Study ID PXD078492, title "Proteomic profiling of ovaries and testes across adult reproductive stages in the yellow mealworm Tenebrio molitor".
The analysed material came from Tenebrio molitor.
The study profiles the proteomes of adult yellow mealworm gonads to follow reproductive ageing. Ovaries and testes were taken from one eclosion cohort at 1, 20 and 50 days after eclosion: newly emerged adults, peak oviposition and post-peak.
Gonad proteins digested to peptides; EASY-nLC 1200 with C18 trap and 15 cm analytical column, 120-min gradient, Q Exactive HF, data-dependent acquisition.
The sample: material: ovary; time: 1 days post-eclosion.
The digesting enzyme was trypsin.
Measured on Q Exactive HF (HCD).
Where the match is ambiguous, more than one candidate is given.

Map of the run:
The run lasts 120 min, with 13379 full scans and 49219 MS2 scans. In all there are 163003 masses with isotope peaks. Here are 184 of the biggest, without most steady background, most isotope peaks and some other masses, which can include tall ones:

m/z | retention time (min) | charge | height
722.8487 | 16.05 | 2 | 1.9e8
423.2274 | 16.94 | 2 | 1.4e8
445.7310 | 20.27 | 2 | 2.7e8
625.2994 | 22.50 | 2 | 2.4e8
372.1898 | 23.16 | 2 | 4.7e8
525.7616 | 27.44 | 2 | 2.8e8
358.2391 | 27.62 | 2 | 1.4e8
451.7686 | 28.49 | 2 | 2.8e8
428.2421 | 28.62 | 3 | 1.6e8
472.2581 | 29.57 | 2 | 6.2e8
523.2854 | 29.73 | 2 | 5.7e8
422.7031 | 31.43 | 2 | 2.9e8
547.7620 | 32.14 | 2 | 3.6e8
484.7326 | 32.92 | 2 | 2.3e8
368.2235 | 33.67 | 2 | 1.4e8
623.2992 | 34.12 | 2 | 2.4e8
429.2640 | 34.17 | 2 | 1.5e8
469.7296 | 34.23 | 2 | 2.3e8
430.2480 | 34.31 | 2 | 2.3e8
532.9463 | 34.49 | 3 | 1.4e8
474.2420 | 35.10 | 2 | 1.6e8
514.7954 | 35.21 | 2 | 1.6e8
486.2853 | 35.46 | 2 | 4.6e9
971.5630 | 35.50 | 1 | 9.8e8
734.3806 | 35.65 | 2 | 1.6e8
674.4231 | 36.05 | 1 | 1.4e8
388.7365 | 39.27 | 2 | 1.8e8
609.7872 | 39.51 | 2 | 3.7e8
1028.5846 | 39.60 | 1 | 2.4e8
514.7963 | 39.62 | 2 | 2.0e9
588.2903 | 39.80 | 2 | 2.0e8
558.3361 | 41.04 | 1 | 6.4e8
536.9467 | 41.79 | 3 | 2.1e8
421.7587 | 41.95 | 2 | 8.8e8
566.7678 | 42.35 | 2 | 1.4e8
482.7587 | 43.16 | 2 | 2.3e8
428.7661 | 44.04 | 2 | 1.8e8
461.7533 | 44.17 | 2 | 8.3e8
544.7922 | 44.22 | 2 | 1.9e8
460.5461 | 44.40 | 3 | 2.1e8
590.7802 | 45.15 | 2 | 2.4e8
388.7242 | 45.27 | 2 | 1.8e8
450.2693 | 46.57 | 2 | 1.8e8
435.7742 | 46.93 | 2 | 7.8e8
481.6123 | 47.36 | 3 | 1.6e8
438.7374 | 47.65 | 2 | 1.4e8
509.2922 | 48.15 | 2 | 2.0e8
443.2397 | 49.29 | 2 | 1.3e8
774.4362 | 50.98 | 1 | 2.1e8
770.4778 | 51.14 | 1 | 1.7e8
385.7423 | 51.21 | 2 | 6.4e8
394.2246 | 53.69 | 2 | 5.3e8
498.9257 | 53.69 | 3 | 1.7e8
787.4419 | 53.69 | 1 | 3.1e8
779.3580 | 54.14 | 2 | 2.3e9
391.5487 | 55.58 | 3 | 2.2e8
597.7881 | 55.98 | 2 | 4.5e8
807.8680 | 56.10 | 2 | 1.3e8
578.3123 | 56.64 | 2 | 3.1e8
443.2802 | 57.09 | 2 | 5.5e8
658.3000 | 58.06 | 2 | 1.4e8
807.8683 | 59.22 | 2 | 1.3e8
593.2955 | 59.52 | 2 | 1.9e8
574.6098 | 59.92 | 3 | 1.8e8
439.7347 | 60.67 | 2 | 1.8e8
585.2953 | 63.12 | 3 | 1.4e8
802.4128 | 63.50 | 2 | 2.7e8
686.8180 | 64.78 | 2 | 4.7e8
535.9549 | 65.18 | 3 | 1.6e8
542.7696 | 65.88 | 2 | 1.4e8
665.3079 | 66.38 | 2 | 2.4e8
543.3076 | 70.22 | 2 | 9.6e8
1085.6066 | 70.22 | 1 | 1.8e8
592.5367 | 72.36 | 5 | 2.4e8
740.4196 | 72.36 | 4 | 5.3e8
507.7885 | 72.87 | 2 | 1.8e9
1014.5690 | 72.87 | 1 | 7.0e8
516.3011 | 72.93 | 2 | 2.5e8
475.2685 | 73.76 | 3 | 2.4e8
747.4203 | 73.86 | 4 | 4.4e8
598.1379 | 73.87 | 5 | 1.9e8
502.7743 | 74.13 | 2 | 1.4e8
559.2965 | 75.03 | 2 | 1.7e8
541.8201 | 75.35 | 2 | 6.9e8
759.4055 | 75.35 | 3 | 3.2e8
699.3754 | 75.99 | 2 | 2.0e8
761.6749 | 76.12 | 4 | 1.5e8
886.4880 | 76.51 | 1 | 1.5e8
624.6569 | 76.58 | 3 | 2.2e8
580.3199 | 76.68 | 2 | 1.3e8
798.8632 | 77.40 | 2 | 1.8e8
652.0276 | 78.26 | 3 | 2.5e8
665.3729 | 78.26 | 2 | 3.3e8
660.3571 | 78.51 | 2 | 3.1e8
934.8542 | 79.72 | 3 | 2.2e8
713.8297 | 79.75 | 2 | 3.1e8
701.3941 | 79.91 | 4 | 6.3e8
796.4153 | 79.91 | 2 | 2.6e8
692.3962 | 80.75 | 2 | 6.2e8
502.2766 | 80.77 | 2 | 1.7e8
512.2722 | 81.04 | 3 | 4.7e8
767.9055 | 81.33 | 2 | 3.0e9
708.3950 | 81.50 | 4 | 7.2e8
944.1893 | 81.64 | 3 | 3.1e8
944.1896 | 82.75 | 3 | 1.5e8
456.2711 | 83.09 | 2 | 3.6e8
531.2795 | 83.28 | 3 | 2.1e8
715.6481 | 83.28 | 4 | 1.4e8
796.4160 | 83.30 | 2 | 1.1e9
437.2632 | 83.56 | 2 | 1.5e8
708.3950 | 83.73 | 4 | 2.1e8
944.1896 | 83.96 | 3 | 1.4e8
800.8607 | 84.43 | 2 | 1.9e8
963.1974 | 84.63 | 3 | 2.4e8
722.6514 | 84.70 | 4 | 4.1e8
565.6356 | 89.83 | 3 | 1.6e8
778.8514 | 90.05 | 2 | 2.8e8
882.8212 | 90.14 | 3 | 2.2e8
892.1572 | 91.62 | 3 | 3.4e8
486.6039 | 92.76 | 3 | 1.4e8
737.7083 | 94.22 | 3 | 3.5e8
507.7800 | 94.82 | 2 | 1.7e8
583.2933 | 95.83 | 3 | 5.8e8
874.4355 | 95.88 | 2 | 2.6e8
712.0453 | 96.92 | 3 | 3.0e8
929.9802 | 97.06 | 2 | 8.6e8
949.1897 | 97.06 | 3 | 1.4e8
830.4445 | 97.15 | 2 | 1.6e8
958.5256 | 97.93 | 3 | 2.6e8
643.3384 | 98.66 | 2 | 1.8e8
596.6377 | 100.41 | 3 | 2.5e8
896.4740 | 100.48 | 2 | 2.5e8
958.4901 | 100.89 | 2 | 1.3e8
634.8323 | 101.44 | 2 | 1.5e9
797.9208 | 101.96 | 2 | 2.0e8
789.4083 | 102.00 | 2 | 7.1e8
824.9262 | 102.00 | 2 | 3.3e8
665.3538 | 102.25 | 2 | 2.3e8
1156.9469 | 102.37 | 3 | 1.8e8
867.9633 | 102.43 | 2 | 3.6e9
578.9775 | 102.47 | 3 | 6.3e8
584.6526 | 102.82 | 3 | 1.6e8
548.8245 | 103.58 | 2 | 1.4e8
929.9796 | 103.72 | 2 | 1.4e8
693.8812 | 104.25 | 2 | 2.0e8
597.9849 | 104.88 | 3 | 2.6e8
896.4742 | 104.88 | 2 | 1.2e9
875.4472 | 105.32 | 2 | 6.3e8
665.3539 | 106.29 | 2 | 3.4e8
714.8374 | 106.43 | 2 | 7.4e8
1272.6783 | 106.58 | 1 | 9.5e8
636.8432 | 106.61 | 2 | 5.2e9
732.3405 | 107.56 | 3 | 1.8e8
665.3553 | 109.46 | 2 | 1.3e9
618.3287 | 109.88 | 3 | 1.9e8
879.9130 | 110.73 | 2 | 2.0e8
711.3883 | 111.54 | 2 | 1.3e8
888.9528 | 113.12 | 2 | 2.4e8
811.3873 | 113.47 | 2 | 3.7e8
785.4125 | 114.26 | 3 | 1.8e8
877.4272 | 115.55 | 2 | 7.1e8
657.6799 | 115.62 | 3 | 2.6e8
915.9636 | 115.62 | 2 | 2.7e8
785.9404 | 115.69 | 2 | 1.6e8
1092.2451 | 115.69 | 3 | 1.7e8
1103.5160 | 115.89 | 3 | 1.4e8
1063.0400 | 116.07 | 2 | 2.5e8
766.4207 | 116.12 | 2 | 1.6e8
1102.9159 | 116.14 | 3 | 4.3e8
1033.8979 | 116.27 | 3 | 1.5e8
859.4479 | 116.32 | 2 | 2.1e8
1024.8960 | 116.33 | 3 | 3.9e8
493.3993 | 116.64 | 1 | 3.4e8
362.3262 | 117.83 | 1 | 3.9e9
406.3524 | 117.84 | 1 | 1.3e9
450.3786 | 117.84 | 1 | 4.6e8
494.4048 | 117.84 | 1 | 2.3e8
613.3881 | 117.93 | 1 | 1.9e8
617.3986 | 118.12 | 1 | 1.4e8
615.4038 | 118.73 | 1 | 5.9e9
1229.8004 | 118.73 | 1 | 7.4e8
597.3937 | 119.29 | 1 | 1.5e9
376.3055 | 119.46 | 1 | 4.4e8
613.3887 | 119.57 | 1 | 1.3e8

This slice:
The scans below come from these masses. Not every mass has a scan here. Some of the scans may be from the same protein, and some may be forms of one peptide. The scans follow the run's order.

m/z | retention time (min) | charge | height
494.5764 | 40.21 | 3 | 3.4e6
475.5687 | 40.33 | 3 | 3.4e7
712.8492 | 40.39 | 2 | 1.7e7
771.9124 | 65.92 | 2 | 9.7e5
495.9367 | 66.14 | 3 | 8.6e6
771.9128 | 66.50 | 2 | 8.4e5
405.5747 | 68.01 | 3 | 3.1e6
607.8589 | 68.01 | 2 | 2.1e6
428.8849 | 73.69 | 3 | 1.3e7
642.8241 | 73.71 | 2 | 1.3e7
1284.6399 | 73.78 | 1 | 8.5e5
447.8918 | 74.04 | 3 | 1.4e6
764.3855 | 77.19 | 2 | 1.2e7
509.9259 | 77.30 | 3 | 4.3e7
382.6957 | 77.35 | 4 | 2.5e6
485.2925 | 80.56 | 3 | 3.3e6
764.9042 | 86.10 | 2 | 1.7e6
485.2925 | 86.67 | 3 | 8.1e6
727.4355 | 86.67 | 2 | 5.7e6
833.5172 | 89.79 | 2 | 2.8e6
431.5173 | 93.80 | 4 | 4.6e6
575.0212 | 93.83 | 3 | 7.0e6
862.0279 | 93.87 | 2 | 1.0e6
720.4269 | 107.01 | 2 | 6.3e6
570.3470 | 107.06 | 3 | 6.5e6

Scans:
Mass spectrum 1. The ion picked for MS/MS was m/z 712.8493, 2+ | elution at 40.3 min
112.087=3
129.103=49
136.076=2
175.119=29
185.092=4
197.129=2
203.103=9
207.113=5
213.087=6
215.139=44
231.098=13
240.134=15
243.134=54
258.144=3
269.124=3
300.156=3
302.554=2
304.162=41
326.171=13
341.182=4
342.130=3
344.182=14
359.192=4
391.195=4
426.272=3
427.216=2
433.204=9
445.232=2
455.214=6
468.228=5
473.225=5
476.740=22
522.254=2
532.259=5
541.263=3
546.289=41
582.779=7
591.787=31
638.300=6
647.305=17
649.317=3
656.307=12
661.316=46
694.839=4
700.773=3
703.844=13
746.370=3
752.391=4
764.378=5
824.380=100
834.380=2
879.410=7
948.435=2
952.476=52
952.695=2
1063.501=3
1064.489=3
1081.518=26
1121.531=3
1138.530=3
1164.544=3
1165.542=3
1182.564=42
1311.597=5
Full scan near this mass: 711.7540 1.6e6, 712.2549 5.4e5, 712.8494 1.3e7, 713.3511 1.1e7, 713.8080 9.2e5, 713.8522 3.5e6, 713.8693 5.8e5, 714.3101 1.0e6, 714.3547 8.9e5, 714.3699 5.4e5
Candidate sequences: {"LETEKYDLEER": "firm, 99%"}
Assigned peaks: {"y6": 824.380, "b2": 243.134, "y7": 952.476, "y5": 661.316, "a2": 215.139, "y9": 1182.564, "y4": 546.289, "y2": 304.162, "y9 2+": 591.787, "y1": 175.119, "y8": 1081.518, "y7 2+": 476.740, "y10-H2O 2+": 647.305, "int EK-H2O": 240.134, "b3": 344.182, "b3-H2O": 326.171, "p-H2O 2+": 703.844, "int ET": 231.098, "y10 2+": 656.307, "y3": 433.204, "int ET-CO": 203.103, "b7": 879.410, "y9-H2O 2+": 582.779, "b4-H2O": 455.214, "int ET-H2O": 213.087, "b6": 764.378, "y8-H2O 2+": 532.259, "y10": 1311.597, "b4": 473.225, "y7-NH3 2+": 468.228, "int TEK-H2O": 341.182, "int TEK": 359.192, "b6-H2O": 746.370, "b9": 1121.531, "y8-H2O": 1063.501, "y9-NH3": 1165.542, "y8 2+": 541.263, "int EK": 258.144, "y8-NH3": 1064.489, "immonium R-NH3": 112.087, "y9-H2O": 1164.544, "int TEKY": 522.254, "immonium Y": 136.076, "a4": 445.232}

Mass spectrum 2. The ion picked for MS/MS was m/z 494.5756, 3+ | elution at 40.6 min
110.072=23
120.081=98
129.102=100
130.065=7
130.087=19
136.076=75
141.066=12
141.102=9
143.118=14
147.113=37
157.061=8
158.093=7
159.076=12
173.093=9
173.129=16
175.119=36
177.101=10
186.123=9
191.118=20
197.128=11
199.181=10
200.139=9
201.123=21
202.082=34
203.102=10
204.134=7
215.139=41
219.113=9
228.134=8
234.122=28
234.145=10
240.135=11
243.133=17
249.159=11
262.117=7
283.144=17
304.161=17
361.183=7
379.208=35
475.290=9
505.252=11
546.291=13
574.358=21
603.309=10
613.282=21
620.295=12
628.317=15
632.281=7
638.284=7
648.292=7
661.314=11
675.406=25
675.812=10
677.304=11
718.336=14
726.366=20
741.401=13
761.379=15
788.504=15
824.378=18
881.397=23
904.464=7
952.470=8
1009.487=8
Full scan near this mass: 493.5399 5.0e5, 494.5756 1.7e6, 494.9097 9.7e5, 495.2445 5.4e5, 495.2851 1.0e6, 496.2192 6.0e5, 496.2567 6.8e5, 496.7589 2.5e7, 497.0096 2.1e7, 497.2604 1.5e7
Candidate sequences: {"LETEKYD[+57.0215]LEER": "speculative, 30%", "LETEKYDLE[+57.0215]ER": "speculative, 20%", "LETEKYDLEE[+57.0215]R": "speculative, 15%"}
Assigned peaks (first sequence): {"immonium Y": 136.076, "a2": 215.139, "y1": 175.119, "y6": 881.397, "y2": 304.161, "b2": 243.133, "y5": 718.336, "y4": 546.291, "y9 2+": 620.295, "y7 2+": 505.252, "y10-H2O 2+": 675.812, "y7": 1009.487, "y1-NH3": 158.093}

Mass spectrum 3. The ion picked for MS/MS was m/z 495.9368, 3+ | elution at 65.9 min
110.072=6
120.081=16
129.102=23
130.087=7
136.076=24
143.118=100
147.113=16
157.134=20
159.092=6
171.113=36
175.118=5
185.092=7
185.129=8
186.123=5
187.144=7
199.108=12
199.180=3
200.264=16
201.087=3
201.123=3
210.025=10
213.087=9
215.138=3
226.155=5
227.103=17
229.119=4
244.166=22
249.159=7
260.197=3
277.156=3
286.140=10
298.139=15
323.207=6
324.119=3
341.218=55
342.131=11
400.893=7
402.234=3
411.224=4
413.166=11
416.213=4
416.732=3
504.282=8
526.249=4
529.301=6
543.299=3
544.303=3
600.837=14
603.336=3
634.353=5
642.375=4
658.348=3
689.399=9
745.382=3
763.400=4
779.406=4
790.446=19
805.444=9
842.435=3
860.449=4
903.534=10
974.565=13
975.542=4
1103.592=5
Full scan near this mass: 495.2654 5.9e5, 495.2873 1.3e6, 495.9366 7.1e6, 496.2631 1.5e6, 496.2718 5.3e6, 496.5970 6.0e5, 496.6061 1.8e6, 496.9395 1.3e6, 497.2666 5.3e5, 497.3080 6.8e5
Candidate sequences: {"GLDPEALTGKYPPK": "firm, 99%"}
Assigned peaks: {"a2": 143.118, "y3": 341.218, "b2": 171.113, "immonium Y": 136.076, "y1-H2O": 129.102, "y2": 244.166, "int AL-CO": 157.134, "y7": 790.446, "int PE": 227.103, "y1": 147.113, "int PEA": 298.139, "y11 2+": 600.837, "y9": 974.565, "int PE-CO": 199.108, "int DPE": 342.131, "int DPEA": 413.166, "b3": 286.140, "y8": 903.534, "int DP": 213.087, "y6": 689.399, "y4": 504.282, "int AL": 185.129, "int DP-CO": 185.092, "y11 3+": 400.893, "y1-NH3": 130.087, "int LT-CO": 187.144, "y3-H2O": 323.207, "int GK": 186.123, "y2-H2O": 226.155, "int PEAL": 411.224, "int LD": 229.119, "y12 2+": 658.348, "int DPE-H2O": 324.119, "y10-H2O 2+": 543.299, "int LD-CO": 201.123, "int LT": 215.138, "int EA": 201.087}

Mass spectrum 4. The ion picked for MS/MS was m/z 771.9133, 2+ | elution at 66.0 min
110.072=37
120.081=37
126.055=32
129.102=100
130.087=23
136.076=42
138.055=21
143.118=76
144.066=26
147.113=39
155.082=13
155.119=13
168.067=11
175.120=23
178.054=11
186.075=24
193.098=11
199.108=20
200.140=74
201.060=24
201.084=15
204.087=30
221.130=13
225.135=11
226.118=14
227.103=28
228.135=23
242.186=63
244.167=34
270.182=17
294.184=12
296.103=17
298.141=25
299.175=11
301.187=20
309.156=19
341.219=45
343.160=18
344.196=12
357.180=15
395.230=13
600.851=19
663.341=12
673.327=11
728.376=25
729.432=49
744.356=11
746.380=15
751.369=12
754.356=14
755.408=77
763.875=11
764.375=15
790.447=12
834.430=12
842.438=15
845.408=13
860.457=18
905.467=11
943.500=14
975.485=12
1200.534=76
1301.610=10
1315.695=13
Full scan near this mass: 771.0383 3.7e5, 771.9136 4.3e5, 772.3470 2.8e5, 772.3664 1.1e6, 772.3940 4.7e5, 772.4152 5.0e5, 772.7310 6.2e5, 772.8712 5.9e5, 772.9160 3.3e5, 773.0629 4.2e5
Candidate sequences: {"[+57.0215]-GLDPEALTGKYPPK": "speculative, 35%"}
Assigned peaks: {"y1-H2O": 129.102, "a2": 200.140, "y3": 341.219, "immonium Y": 136.076, "y1": 147.113, "y2": 244.167, "int PEA": 298.141, "y1-NH3": 130.087, "b2": 228.135, "b3": 343.160, "y12": 1315.695, "y7": 790.447}

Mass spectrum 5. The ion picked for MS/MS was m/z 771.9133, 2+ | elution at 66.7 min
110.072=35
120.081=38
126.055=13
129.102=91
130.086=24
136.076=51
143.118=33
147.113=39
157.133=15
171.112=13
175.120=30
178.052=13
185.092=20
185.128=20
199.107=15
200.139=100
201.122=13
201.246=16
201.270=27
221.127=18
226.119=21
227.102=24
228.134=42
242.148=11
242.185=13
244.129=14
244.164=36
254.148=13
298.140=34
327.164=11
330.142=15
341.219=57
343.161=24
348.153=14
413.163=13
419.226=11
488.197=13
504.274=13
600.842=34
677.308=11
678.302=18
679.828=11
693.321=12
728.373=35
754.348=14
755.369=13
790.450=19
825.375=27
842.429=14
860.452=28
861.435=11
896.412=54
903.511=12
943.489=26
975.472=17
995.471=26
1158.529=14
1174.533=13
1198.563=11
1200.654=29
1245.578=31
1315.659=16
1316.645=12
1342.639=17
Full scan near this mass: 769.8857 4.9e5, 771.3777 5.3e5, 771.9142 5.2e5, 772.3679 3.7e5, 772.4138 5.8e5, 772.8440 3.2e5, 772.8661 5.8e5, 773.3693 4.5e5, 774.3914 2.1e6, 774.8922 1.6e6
Against scan 3, this peptide measures about 57.02 Da heavier. Recurring here: scan 3's y1, y2, y3, y4, y7 and y11 2+. Moved by the same mass: that scan's b2 to 228.134, b3 to 343.161.
Candidate sequences: {"[+57.0215]-GLDPEALTGKYPPK": "fair, 65%"}
Assigned peaks: {"a2": 200.139, "y1-H2O": 129.102, "y3": 341.219, "immonium Y": 136.076, "b2": 228.134, "y1": 147.113, "y2": 244.164, "int PEA": 298.140, "y11 2+": 600.842, "y11": 1200.654, "y1-NH3": 130.086, "b3": 343.161, "y7": 790.450, "int DPEA": 413.163, "y4": 504.274}

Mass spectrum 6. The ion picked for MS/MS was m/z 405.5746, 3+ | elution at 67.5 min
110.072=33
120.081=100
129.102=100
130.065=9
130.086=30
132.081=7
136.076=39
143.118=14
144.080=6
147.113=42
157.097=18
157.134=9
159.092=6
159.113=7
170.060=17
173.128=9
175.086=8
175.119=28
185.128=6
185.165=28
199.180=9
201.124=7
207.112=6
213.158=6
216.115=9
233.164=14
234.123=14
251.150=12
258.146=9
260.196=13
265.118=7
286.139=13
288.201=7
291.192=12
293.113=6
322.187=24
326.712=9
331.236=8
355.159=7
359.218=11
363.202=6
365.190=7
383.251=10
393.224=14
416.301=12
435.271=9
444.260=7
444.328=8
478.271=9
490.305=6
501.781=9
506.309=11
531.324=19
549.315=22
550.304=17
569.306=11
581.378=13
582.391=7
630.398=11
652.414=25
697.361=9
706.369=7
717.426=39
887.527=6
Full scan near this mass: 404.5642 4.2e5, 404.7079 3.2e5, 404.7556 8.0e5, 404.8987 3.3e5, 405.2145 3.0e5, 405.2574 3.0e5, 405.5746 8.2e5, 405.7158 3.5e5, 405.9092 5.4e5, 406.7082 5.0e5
Candidate sequences: {"VLDGLSVDKLR": "firm, 99%"}
Assigned peaks: {"y6": 717.426, "y1": 175.119, "a2": 185.165, "y10-H2O 2+": 549.315, "y4": 531.324, "int LDG": 286.139, "y3": 416.301, "y5": 630.398, "y6 2+": 359.218, "y8-H2O 2+": 435.271, "int GLS": 258.146, "y9 2+": 501.781, "y2": 288.201, "b2": 213.158, "y8": 887.527}

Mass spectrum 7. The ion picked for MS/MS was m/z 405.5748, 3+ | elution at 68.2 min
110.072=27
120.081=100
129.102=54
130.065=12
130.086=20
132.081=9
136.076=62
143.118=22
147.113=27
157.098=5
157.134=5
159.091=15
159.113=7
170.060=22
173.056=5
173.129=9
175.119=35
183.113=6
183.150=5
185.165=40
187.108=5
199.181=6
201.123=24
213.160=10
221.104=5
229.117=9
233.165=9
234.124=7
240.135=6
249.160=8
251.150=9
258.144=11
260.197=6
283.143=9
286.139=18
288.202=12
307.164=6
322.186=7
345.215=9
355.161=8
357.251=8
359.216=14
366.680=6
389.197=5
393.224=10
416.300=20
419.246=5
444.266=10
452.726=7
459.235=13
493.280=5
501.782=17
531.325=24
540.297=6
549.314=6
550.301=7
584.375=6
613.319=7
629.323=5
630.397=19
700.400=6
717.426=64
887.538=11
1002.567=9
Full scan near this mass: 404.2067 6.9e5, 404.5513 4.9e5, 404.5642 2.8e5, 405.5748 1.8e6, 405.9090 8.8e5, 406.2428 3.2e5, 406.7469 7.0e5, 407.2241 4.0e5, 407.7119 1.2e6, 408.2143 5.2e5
Same precursor as scan 6. The peaks in common include scan 6's y2, y3, y4, y5, y6, y6 2+, y8 and y9 2+.
Candidate sequences: {"VLDGLSVDKLR": "firm, 99%"}
Assigned peaks: {"y6": 717.426, "a2": 185.165, "y1": 175.119, "y4": 531.325, "y3": 416.300, "y5": 630.397, "int LDG": 286.139, "y9 2+": 501.782, "y6 2+": 359.216, "y2": 288.202, "int GLS": 258.144, "y8": 887.538, "y8 2+": 444.266, "b2": 213.160, "y9": 1002.567, "y10-H2O 2+": 549.314, "int GLS-H2O": 240.135, "y6-NH3": 700.400}

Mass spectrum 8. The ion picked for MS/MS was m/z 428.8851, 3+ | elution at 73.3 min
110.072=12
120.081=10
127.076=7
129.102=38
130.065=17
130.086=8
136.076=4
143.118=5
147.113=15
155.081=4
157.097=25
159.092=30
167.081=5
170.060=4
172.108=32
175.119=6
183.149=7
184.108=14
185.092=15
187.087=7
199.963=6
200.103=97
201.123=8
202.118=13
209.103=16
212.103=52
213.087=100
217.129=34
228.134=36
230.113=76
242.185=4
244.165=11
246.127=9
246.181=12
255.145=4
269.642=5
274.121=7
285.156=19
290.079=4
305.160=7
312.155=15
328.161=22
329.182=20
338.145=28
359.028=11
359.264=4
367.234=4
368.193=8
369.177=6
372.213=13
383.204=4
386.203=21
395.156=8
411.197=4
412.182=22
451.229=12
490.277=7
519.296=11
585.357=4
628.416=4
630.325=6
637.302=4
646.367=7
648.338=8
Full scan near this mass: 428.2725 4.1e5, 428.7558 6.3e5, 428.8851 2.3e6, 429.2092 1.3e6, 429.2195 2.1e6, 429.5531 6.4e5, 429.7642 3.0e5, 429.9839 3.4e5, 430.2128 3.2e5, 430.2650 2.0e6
Candidate sequences: {"AHELWEC[+57.0215]IVK": "firm, 99%"}
Assigned peaks: {"y1-H2O": 129.102, "immonium W": 159.092, "b3": 338.145, "b2": 209.103, "y1": 147.113, "immonium H": 110.072, "y2": 246.181, "b4": 451.229, "y4": 519.296, "y1-NH3": 130.086, "y5": 648.338, "y5-H2O": 630.325, "b5": 637.302, "y3": 359.264}

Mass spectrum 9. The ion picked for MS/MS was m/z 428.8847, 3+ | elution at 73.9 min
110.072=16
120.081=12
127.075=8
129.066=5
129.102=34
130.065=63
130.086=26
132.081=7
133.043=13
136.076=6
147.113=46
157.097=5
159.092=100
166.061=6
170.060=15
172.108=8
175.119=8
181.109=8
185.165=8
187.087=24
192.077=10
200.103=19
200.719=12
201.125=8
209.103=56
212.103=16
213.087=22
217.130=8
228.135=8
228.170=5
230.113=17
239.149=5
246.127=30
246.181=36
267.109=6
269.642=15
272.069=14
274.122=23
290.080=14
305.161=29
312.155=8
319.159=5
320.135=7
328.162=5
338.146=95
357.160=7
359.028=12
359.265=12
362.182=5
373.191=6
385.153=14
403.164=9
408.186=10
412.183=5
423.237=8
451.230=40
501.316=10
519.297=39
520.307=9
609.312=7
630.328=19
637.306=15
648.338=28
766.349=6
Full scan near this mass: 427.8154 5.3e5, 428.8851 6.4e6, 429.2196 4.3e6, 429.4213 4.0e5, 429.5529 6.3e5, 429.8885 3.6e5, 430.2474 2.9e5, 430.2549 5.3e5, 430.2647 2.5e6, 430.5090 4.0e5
Same precursor as scan 8. Shared peaks include scan 8's b3, b4, b5, y1, y2, y3, y4 and y5.
Candidate sequences: {"AHELWEC[+57.0215]IVK": "firm, 99%"}
Assigned peaks: {"immonium W": 159.092, "b3": 338.146, "b2": 209.103, "y1": 147.113, "b4": 451.230, "y4": 519.297, "y2": 246.181, "y1-H2O": 129.102, "int C[+57.0215]I-CO": 246.127, "y5": 648.338, "y1-NH3": 130.086, "int C[+57.0215]I": 274.122, "y5-H2O": 630.328, "immonium H": 110.072, "b5": 637.306, "int EC[+57.0215]-H2O": 272.069, "int EC[+57.0215]I-H2O": 385.153, "int EC[+57.0215]": 290.080, "immonium C(cam)": 133.043, "y3": 359.265, "int EC[+57.0215]I": 403.164, "a4": 423.237, "a2": 181.109, "a5": 609.312, "b3-H2O": 320.135, "b6": 766.349, "int HE": 267.109, "int C[+57.0215]IV": 373.191, "y2-H2O": 228.170, "b5 2+": 319.159}

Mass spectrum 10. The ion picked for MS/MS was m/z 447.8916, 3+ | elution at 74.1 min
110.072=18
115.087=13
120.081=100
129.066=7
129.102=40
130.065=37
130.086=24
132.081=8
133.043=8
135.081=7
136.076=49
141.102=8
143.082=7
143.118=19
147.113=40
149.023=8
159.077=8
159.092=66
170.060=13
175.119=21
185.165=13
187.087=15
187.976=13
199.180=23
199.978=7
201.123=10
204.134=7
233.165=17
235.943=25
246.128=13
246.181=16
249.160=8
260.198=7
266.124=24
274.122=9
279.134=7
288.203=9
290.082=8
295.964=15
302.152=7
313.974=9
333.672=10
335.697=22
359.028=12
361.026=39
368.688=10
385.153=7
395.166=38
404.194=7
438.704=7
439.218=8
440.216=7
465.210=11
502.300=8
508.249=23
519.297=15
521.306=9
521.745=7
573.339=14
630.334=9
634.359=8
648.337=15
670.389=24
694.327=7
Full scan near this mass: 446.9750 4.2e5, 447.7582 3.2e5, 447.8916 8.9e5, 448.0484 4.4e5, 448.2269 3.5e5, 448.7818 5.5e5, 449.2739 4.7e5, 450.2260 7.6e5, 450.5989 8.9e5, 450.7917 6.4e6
Relative to scan 8, this peptide measures about 57.02 Da heavier. Shared peaks include scan 8's y1, y2, y4 and y5. Shifted by that mass: scan 8's b2 to 266.124, b3 to 395.166, b4 to 508.249, b5 to 694.327.
Candidate sequences: {"[+57.0215]-AHELWEC[+57.0215]IVK": "fair, 70%", "AH[+57.0215]ELWEC[+57.0215]IVK": "speculative, 15%"}
Assigned peaks (first sequence): {"immonium W": 159.092, "y1-H2O": 129.102, "y1": 147.113, "b3": 395.166, "b2": 266.124, "y1-NH3": 130.086, "b4": 508.249, "immonium H": 110.072, "y2": 246.181, "y4": 519.297, "y5": 648.337, "y5-H2O": 630.334, "immonium C(cam)": 133.043, "b5": 694.327, "b1": 129.066}

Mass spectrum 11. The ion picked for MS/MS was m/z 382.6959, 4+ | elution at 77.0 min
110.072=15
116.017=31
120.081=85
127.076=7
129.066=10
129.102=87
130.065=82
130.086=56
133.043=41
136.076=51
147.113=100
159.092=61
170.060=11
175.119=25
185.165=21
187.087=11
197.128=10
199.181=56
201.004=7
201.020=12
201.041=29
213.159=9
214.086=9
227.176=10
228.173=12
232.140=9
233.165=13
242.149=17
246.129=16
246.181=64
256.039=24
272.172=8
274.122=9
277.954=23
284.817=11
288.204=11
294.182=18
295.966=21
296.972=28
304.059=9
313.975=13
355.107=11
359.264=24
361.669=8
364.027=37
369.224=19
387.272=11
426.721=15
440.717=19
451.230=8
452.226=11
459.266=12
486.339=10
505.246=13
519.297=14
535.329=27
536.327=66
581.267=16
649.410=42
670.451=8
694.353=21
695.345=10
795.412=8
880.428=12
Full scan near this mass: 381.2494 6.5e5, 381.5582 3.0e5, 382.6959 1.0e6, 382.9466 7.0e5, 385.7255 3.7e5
Against scan 8, the neutral mass is about 243.12 Da heavier. Recurring here: that scan's y1, y2, y3 and y4. Shifted by that mass: that scan's b2 to 452.226 (b4 here), b3 to 581.267 (b5 here), b4 to 694.353 (b6 here), b5 to 880.428 (b7 here).
Candidate sequences: {"DKAHELWEC[+57.0215]IVK": "firm, 99%"}
Assigned peaks: {"y1": 147.113, "y1-H2O": 129.102, "y2": 246.181, "immonium W": 159.092, "y1-NH3": 130.086, "immonium C(cam)": 133.043, "y3": 359.264, "b6": 694.353, "b7 2+": 440.717, "b5": 581.267, "immonium H": 110.072, "y4": 519.297, "b8 2+": 505.246, "b7": 880.428, "y2-H2O": 228.173, "b4": 452.226, "int AHEL": 451.230}

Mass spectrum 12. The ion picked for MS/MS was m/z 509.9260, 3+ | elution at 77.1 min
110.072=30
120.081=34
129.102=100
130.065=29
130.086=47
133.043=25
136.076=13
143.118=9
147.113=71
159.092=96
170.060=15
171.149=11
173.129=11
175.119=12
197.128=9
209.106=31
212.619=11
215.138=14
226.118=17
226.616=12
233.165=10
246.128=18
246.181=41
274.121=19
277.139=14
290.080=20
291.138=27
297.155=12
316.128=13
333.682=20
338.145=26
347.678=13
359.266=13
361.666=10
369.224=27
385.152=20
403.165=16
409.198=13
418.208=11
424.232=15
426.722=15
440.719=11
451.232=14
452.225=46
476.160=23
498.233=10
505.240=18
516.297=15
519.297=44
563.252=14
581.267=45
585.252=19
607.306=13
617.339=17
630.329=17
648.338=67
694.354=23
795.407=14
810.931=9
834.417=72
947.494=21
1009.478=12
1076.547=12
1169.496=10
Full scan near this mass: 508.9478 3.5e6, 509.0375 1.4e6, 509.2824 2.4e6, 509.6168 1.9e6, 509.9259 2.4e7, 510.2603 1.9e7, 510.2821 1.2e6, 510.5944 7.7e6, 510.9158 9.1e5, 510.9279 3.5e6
Same neutral mass as scan 11, at another charge and at about the same time. Recurring here: scan 11's b5, b6, b7 2+, b8 2+, y1, y2, y3 and y4.
Candidate sequences: {"DKAHELWEC[+57.0215]IVK": "firm, 99%"}
Assigned peaks: {"y1-H2O": 129.102, "immonium W": 159.092, "y6": 834.417, "y1": 147.113, "y5": 648.338, "y1-NH3": 130.086, "b4": 452.225, "b5": 581.267, "y4": 519.297, "y2": 246.181, "immonium H": 110.072, "b5 2+": 291.138, "int AHE": 338.145, "immonium C(cam)": 133.043, "int WEC[+57.0215]": 476.160, "b6": 694.354, "y7": 947.494, "int EC[+57.0215]I-H2O": 385.152, "int EC[+57.0215]": 290.080, "b9 2+": 585.252, "int C[+57.0215]I": 274.121, "int C[+57.0215]I-CO": 246.128, "b8 2+": 505.240, "b2-H2O": 226.118, "y5-H2O": 630.329, "int EC[+57.0215]I": 403.165, "a4": 424.232, "int AHEL": 451.232, "b5-H2O": 563.252, "int WE": 316.128, "y6-NH3 2+": 409.198, "y3": 359.266, "b6 2+": 347.678, "y9 2+": 607.306, "b8": 1009.478, "b3-H2O": 297.155, "b4 2+": 226.616, "y8": 1076.547, "b7 2+": 440.719, "b9": 1169.496}

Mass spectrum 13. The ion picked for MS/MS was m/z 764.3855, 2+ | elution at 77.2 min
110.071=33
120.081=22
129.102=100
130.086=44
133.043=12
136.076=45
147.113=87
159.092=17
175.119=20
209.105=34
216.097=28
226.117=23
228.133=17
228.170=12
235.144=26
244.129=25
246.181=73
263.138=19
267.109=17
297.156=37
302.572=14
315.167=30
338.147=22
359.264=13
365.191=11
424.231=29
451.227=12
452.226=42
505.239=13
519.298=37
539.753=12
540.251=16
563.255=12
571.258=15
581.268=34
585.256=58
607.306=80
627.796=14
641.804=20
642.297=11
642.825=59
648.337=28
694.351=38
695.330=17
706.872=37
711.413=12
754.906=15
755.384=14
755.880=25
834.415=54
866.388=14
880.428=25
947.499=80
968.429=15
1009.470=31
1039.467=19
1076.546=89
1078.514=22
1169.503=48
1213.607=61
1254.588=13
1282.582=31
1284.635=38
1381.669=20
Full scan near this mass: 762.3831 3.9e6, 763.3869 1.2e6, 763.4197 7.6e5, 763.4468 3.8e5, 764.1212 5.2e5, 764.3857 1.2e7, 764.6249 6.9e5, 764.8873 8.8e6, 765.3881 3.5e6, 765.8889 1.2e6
Same neutral mass as scan 12, in a different charge state and at about the same time. The peaks in common include scan 12's y2, y3, y4, y5, y6, y7, y8 and y9 2+.
Candidate sequences: {"DKAHELWEC[+57.0215]IVK": "firm, 99%"}
Assigned peaks: {"y1-H2O": 129.102, "y8": 1076.546, "y1": 147.113, "y7": 947.499, "y9 2+": 607.306, "y2": 246.181, "y9": 1213.607, "y10 2+": 642.825, "b9 2+": 585.256, "y6": 834.415, "b9": 1169.503, "y1-NH3": 130.086, "b4": 452.226, "b6": 694.351, "y10": 1284.635, "y4": 519.298, "y11 2+": 706.872, "b3-H2O": 297.156, "int AH": 209.105, "b5": 581.268, "immonium H": 110.071, "b8": 1009.470, "b10": 1282.582, "b3": 315.167, "a4": 424.231, "y5": 648.337, "p-NH3 2+": 755.880, "b2": 244.129, "b7": 880.428, "b2-H2O": 226.117, "int AHE": 338.147, "b10 2+": 641.804, "b11": 1381.669, "immonium W": 159.092, "int HE": 267.109, "p-H2O 2+": 755.384, "y3": 359.264, "b8 2+": 505.239, "a10": 1254.588, "b5-H2O": 563.255, "y2-H2O": 228.170, "immonium C(cam)": 133.043, "int AHEL": 451.227}

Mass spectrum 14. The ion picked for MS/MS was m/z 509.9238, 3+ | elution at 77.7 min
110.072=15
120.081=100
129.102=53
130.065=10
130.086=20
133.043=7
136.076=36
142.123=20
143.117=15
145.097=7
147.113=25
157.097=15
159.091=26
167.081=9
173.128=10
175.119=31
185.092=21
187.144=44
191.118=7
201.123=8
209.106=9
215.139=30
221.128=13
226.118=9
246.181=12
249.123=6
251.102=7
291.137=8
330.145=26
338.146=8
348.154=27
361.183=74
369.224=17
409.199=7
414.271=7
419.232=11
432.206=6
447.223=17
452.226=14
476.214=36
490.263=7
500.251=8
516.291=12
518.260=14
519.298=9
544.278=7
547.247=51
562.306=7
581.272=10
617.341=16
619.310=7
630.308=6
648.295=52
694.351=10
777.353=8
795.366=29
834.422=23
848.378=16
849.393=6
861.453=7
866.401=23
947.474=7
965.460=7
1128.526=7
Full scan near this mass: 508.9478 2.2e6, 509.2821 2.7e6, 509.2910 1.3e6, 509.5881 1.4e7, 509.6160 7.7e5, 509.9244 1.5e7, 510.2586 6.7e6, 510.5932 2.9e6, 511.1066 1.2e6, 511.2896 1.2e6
The same neutral mass as scan 11, at another charge. Shared peaks include that scan's b4, b5, b6, y1, y2 and y4.
Candidate sequences: {"DKAHELWEC[+57.0215]IVK": "firm, 99%"}
Assigned peaks: {"y1-H2O": 129.102, "immonium W": 159.091, "y1": 147.113, "y6": 834.422, "y1-NH3": 130.086, "immonium H": 110.072, "b4": 452.226, "y2": 246.181, "b5": 581.272, "b6": 694.351, "b2-H2O": 226.118, "y4": 519.298, "b5 2+": 291.137, "immonium C(cam)": 133.043, "y6-NH3 2+": 409.199, "b7-NH3 2+": 432.206}

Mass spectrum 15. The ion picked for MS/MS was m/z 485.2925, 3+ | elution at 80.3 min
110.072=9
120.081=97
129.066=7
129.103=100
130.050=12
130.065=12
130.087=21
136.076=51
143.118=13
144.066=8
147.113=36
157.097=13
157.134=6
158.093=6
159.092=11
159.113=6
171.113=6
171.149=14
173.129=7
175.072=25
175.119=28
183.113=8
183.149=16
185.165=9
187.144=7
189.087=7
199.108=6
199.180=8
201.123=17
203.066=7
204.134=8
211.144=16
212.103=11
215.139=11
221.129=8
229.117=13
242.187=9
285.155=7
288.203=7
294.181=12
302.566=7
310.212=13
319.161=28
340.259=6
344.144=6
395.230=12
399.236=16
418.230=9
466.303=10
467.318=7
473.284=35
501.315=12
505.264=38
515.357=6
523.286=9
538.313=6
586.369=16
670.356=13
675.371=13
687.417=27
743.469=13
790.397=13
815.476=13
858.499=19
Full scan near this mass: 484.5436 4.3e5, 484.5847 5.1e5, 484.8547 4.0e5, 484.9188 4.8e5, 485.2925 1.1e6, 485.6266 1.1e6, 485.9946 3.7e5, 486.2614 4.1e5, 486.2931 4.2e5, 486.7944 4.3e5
Candidate sequences: {"IKPLVLDGLSVD[+57.0215]K": "fair, 75%"}
Assigned peaks: {"y1-H2O": 129.103, "y4": 505.264, "y1": 147.113, "y2": 319.161, "y1-NH3": 130.087, "y6": 675.371, "y7": 790.397, "b9-H2O 2+": 466.303, "y3": 418.230, "b2": 242.187}

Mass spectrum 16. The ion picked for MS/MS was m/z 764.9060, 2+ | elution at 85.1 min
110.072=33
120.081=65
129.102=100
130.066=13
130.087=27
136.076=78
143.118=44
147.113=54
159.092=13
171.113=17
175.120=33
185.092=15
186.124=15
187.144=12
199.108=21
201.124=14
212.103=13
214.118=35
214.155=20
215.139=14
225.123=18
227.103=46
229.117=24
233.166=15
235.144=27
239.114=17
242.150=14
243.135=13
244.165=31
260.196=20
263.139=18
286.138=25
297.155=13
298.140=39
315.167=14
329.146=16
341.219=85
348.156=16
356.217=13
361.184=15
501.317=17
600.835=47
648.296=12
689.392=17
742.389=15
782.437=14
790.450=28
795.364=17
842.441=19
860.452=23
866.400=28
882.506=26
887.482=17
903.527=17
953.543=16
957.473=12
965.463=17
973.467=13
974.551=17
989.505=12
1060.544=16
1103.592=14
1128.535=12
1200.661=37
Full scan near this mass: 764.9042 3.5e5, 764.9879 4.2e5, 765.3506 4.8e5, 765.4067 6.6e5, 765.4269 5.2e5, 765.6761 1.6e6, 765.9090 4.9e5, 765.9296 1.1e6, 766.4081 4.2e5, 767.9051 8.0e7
Relative to scan 3, the neutral mass is about 43.01 Da heavier. Shared peaks include that scan's y1, y2, y3, y6, y7, y8 and y11 2+. Moved by the same mass: scan 3's b2 to 214.118, b3 to 329.146.
Candidate sequences: {"[+43.0058]-GLDPEALTGKYPPK": "fair, 80%"}
Assigned peaks: {"y1-H2O": 129.102, "y3": 341.219, "immonium Y": 136.076, "y1": 147.113, "y11 2+": 600.835, "int PEA": 298.140, "y11": 1200.661, "b2": 214.118, "y2": 244.165, "y7": 790.450, "y1-NH3": 130.087, "y6": 689.392, "y8": 903.527, "b3": 329.146, "a2": 186.124}

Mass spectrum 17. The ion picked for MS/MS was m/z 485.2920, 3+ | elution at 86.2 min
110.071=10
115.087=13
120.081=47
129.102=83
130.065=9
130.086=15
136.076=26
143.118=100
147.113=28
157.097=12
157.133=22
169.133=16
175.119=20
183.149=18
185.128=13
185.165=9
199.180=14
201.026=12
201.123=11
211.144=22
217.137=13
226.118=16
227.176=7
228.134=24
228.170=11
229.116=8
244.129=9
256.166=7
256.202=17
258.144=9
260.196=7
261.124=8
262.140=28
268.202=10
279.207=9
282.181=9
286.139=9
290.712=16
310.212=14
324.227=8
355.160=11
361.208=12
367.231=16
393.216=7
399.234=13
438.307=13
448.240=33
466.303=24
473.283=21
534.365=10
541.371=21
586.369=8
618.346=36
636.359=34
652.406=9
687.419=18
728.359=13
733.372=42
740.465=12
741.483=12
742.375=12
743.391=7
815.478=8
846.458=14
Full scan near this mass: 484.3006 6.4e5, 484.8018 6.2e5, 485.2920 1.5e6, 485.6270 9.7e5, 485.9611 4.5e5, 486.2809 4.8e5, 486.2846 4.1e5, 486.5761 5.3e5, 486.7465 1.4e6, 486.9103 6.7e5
Candidate sequences: {"[+57.0215]-IKPLVLDGLSVDK": "fair, 70%"}
Assigned peaks: {"a1": 143.118, "y1-H2O": 129.102, "y7": 733.372, "y6": 618.346, "y4": 448.240, "y2": 262.140, "y1": 147.113, "y1-NH3": 130.086, "y8": 846.458, "int PLV": 310.212, "int KPLV": 438.307, "y3": 361.208, "int GLS": 258.144, "int LDG": 286.139, "y2-H2O": 244.129, "b2-NH3": 282.181}

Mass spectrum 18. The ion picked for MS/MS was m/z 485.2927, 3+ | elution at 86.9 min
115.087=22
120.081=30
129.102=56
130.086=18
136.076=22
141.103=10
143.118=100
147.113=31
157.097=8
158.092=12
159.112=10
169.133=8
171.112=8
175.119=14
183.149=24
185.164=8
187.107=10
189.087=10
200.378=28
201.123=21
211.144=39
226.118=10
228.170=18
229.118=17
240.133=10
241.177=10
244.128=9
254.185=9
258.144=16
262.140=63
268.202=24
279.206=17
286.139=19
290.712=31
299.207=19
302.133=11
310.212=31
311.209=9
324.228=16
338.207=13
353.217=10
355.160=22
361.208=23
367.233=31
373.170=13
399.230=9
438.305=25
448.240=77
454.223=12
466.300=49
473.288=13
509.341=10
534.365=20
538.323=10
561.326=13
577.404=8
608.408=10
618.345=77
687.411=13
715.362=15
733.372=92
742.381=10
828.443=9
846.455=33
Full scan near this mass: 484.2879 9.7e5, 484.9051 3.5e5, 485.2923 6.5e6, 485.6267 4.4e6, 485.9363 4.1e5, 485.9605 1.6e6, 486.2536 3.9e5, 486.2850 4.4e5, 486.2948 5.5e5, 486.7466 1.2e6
Candidate sequences: {"[+57.0215]-IKPLVLDGLSVDK": "good, 85%"}
Assigned peaks: {"a1": 143.118, "y7": 733.372, "y4": 448.240, "y6": 618.345, "y2": 262.140, "y1-H2O": 129.102, "int PL": 211.144, "y8": 846.455, "y1": 147.113, "int PLV": 310.212, "int KPLV": 438.305, "int PL-CO": 183.149, "y3": 361.208, "int LS": 201.123, "int LDG": 286.139, "b2": 299.207, "y1-NH3": 130.086, "int LD": 229.118, "int GLS": 258.144, "y7-H2O": 715.362, "y5": 561.326, "int DGLS": 373.170, "int SVD": 302.133, "int SV": 187.107, "int SV-CO": 159.112, "b10-H2O 2+": 538.323, "b2-H2O 2+": 141.103, "int GLS-H2O": 240.133, "b4": 509.341, "b5": 608.408, "y2-H2O": 244.128, "y8-H2O": 828.443, "b1": 171.112}

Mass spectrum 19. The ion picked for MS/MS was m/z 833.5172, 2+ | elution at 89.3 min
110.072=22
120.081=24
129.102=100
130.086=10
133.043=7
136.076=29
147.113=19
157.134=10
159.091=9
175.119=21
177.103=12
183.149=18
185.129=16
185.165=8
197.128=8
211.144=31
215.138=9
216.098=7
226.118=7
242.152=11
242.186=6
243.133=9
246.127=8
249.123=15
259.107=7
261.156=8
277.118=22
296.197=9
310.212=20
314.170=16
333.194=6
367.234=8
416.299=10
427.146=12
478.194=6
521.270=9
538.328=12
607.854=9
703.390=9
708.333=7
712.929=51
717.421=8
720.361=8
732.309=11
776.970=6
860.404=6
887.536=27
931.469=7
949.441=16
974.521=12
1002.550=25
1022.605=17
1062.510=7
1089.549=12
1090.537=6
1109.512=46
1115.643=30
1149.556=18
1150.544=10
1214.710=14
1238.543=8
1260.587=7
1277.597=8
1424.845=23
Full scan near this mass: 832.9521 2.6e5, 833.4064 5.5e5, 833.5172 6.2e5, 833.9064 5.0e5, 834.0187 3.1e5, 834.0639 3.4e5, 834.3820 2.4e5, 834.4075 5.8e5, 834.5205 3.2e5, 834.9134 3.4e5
Compared with scan 7, this peptide measures about 451.32 Da heavier. Shared peaks include scan 7's y1, y3, y6, y8 and y9.
Candidate sequences: {"IKPLVLDGLSVDKLR": "firm, 99%"}
Assigned peaks: {"y13 2+": 712.929, "y10": 1115.643, "y8": 887.536, "y9": 1002.550, "y13": 1424.845, "y1": 175.119, "int PLV": 310.212, "y11": 1214.710, "y3": 416.299, "y11 2+": 607.854, "y6": 717.421, "y14 2+": 776.970, "b2": 242.186}

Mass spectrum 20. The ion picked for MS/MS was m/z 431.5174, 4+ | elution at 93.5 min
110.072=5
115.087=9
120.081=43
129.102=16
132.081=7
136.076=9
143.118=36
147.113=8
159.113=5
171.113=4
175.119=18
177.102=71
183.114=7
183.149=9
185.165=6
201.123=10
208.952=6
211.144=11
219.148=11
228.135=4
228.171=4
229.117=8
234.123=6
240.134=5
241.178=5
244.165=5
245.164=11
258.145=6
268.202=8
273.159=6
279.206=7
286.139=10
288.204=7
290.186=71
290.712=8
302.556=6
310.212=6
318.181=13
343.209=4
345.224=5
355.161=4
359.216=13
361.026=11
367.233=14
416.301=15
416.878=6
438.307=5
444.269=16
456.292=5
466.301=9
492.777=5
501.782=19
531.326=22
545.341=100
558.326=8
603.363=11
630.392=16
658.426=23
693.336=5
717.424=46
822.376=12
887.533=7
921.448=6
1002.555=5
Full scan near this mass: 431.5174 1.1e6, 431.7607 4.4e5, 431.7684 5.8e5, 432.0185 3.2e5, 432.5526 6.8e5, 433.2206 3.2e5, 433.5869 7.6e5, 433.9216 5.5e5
Against scan 19, this peptide measures about 57.02 Da heavier. The peaks in common include scan 19's y1, y3, y6, y8 and y9.
Candidate sequences: {"[+57.0215]-IKPLVLDGLSVDKLR": "good, 85%"}
Assigned peaks: {"y6": 717.424, "a1": 143.118, "y4": 531.326, "y9 2+": 501.782, "y1": 175.119, "y8 2+": 444.269, "y5": 630.392, "y3": 416.301, "y6 2+": 359.216, "int LDG": 286.139, "y10 2+": 558.326, "y2": 288.204, "y8": 887.533, "int GLS": 258.145, "int PLV": 310.212, "int GLS-H2O": 240.134, "int KPLV": 438.307, "y9": 1002.555, "y9-H2O 2+": 492.777, "b1": 171.113}

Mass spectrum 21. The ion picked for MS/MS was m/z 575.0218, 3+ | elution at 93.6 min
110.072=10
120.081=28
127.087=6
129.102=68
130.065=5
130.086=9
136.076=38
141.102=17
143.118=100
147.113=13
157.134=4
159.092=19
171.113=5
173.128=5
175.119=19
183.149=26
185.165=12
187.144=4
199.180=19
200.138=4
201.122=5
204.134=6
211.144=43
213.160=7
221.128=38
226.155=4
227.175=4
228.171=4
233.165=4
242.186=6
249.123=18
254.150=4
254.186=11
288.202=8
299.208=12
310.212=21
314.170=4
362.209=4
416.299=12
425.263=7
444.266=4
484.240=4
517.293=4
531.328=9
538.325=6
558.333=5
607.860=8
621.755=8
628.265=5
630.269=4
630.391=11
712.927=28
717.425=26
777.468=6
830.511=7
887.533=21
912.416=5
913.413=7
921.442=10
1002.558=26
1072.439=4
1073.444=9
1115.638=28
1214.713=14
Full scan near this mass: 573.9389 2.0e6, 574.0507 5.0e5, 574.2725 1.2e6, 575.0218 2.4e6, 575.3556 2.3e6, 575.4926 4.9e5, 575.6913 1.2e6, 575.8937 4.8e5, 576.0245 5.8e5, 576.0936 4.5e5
The same neutral mass as scan 20, in a different charge state and at about the same time. The peaks in common include scan 20's y3, y4, y5, y6, y8, y8 2+, y9 and y10 2+.
Candidate sequences: {"[+57.0215]-IKPLVLDGLSVDKLR": "good, 90%"}
Assigned peaks: {"a1": 143.118, "int PL": 211.144, "y10": 1115.638, "y13 2+": 712.927, "int PL-CO": 183.149, "y9": 1002.558, "y6": 717.425, "y8": 887.533, "int PLV": 310.212, "y1": 175.119, "b2-H2O 2+": 141.102, "y11": 1214.713, "int LV-CO": 185.165, "y3": 416.299, "b2": 299.208, "y5": 630.391, "y4": 531.328, "y11 2+": 607.860, "y2": 288.202, "y7": 830.511, "int LV": 213.160, "b10-H2O 2+": 538.325, "int KL": 242.186, "b1": 171.113, "int LS-CO": 173.128, "y10 2+": 558.333, "int LS": 201.122, "int KP": 226.155, "y3-NH3 2+": 200.138, "y8 2+": 444.266}

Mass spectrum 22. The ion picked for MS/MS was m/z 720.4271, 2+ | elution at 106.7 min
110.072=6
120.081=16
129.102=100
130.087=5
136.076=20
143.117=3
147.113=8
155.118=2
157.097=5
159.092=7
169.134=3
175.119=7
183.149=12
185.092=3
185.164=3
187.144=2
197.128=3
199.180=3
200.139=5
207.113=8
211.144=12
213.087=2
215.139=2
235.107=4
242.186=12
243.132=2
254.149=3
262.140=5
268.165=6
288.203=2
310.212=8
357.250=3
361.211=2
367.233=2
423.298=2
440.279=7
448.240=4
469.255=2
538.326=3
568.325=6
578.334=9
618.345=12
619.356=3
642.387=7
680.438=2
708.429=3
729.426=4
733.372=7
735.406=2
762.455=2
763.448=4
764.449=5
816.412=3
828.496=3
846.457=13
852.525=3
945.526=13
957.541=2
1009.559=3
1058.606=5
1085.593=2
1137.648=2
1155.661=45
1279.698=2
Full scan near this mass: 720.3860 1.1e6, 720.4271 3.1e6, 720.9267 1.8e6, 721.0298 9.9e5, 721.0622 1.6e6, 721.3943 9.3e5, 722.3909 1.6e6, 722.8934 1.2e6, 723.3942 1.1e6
Relative to scan 18, the neutral mass is about 14.02 Da lighter. Recurring here: scan 18's y1, y2, y3, y4, y6, y7 and y8. Moved by the same mass: that scan's b1 to 157.097.
Candidate sequences: {"[+43.0058]-IKPLVLDGLSVDK": "good, 90%"}
Assigned peaks: {"a1": 129.102, "y11": 1155.661, "y8": 846.457, "y9": 945.526, "y6": 618.345, "int PL-CO": 183.149, "int PL": 211.144, "y11 2+": 578.334, "y1": 147.113, "int PLV": 310.212, "y7": 733.372, "y12 2+": 642.387, "b2-NH3": 268.165, "y2": 262.140, "y10": 1058.606, "y1-NH3": 130.087, "b1": 157.097, "y4": 448.240, "int PLVLD": 538.326, "y11-H2O": 1137.648, "int PLVL": 423.298, "y3": 361.211}

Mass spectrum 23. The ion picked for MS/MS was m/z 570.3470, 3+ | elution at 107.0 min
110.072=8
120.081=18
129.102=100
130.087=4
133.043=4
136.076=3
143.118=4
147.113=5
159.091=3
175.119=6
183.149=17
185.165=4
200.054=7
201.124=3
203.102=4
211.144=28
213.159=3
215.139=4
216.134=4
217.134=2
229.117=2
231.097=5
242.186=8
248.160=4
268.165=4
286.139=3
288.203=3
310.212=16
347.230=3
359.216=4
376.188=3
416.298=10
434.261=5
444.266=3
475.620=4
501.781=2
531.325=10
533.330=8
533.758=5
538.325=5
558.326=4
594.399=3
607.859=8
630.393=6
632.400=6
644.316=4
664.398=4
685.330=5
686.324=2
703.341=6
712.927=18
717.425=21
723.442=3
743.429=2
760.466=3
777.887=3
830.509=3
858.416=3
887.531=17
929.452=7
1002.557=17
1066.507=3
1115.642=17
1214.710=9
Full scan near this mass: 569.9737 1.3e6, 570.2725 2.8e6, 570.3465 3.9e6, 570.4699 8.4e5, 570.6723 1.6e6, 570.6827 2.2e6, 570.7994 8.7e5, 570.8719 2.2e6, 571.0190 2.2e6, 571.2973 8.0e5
Compared with scan 20, the neutral mass is about 14.02 Da lighter. The peaks in common include scan 20's y5, y6, y6 2+, y8, y8 2+, y9, y9 2+ and y10 2+.
Candidate sequences: {"[+43.0058]-IKPLVLDGLSVDKLR": "good, 90%"}
Assigned peaks: {"a1": 129.102, "int PL": 211.144, "y6": 717.425, "y13 2+": 712.927, "int PL-CO": 183.149, "y8": 887.531, "y10": 1115.642, "y9": 1002.557, "int PLV": 310.212, "y3": 416.298, "y4": 531.325, "y11": 1214.710, "y11 2+": 607.859, "int KL": 242.186, "y1": 175.119, "y5": 630.393, "int PLVLD": 538.325, "int LV-CO": 185.165, "y6 2+": 359.216, "y10 2+": 558.326, "b2-NH3": 268.165, "y12 2+": 664.398, "y13 3+": 475.620, "int LS": 201.124, "int LDG": 286.139, "y8 2+": 444.266, "y7": 830.509, "y2": 288.203, "int LV": 213.159, "b5": 594.399, "int LD": 229.117, "y9 2+": 501.781}

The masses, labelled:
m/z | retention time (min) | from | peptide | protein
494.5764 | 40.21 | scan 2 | LETEKYD[+57.0215]LEER (only a guess) | Histone H2A.V (A0A8J6HIE2), if the peptide is right
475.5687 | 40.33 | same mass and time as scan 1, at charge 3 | LETEKYDLEER | Histone H2A.V (A0A8J6HIE2)
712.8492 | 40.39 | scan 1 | LETEKYDLEER | Histone H2A.V (A0A8J6HIE2)
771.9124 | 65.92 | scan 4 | [+57.0215]-GLDPEALTGKYPPK (only a guess) | Histone H2A.V (A0A8J6HIE2), if the peptide is right
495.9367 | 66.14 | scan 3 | GLDPEALTGKYPPK | Histone H2A.V (A0A8J6HIE2)
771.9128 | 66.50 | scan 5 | [+57.0215]-GLDPEALTGKYPPK (uncertain) | Histone H2A.V (A0A8J6HIE2), if the peptide is right
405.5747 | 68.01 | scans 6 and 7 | VLDGLSVDKLR | Histone H2A.V (A0A8J6HIE2)
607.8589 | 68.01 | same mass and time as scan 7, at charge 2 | VLDGLSVDKLR | Histone H2A.V (A0A8J6HIE2)
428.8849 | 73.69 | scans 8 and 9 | AHELWEC[+57.0215]IVK | Histone H2A.V (A0A8J6HIE2)
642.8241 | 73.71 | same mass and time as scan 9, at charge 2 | AHELWEC[+57.0215]IVK | Histone H2A.V (A0A8J6HIE2)
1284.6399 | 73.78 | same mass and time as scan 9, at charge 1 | AHELWEC[+57.0215]IVK | Histone H2A.V (A0A8J6HIE2)
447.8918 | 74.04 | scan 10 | [+57.0215]-AHELWEC[+57.0215]IVK (site uncertain) | Histone H2A.V (A0A8J6HIE2)
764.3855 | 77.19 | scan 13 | DKAHELWEC[+57.0215]IVK | Histone H2A.V (A0A8J6HIE2)
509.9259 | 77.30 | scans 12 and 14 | DKAHELWEC[+57.0215]IVK | Histone H2A.V (A0A8J6HIE2)
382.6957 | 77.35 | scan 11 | DKAHELWEC[+57.0215]IVK | Histone H2A.V (A0A8J6HIE2)
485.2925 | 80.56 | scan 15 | IKPLVLDGLSVD[+57.0215]K (uncertain) | Histone H2A.V (A0A8J6HIE2), if the peptide is right
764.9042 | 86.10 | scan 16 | [+43.0058]-GLDPEALTGKYPPK (uncertain) | Histone H2A.V (A0A8J6HIE2), if the peptide is right
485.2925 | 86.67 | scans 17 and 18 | [+57.0215]-IKPLVLDGLSVDK | Histone H2A.V (A0A8J6HIE2)
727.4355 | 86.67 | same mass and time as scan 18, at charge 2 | [+57.0215]-IKPLVLDGLSVDK | Histone H2A.V (A0A8J6HIE2)
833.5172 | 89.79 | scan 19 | IKPLVLDGLSVDKLR | Histone H2A.V (A0A8J6HIE2)
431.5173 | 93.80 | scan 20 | [+57.0215]-IKPLVLDGLSVDKLR | Histone H2A.V (A0A8J6HIE2)
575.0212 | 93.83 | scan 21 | [+57.0215]-IKPLVLDGLSVDKLR | Histone H2A.V (A0A8J6HIE2)
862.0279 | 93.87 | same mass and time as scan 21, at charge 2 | [+57.0215]-IKPLVLDGLSVDKLR | Histone H2A.V (A0A8J6HIE2)
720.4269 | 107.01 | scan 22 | [+43.0058]-IKPLVLDGLSVDK | Histone H2A.V (A0A8J6HIE2)
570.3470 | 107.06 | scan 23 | [+43.0058]-IKPLVLDGLSVDKLR | Histone H2A.V (A0A8J6HIE2)

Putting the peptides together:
- Scans 1, 3, 6, 7, 8, 9, 10, 11, 12, 13, 14, 18, 19, 20, 21, 22 and 23: 7 peptides of Histone H2A.V (GEV33_007391, A0A8J6HIE2). These scans cover residues 1172-1209 and 1236-1249 of its 1370 residues. Scans 2, 4, 5, 15, 16 and 17 may belong here too.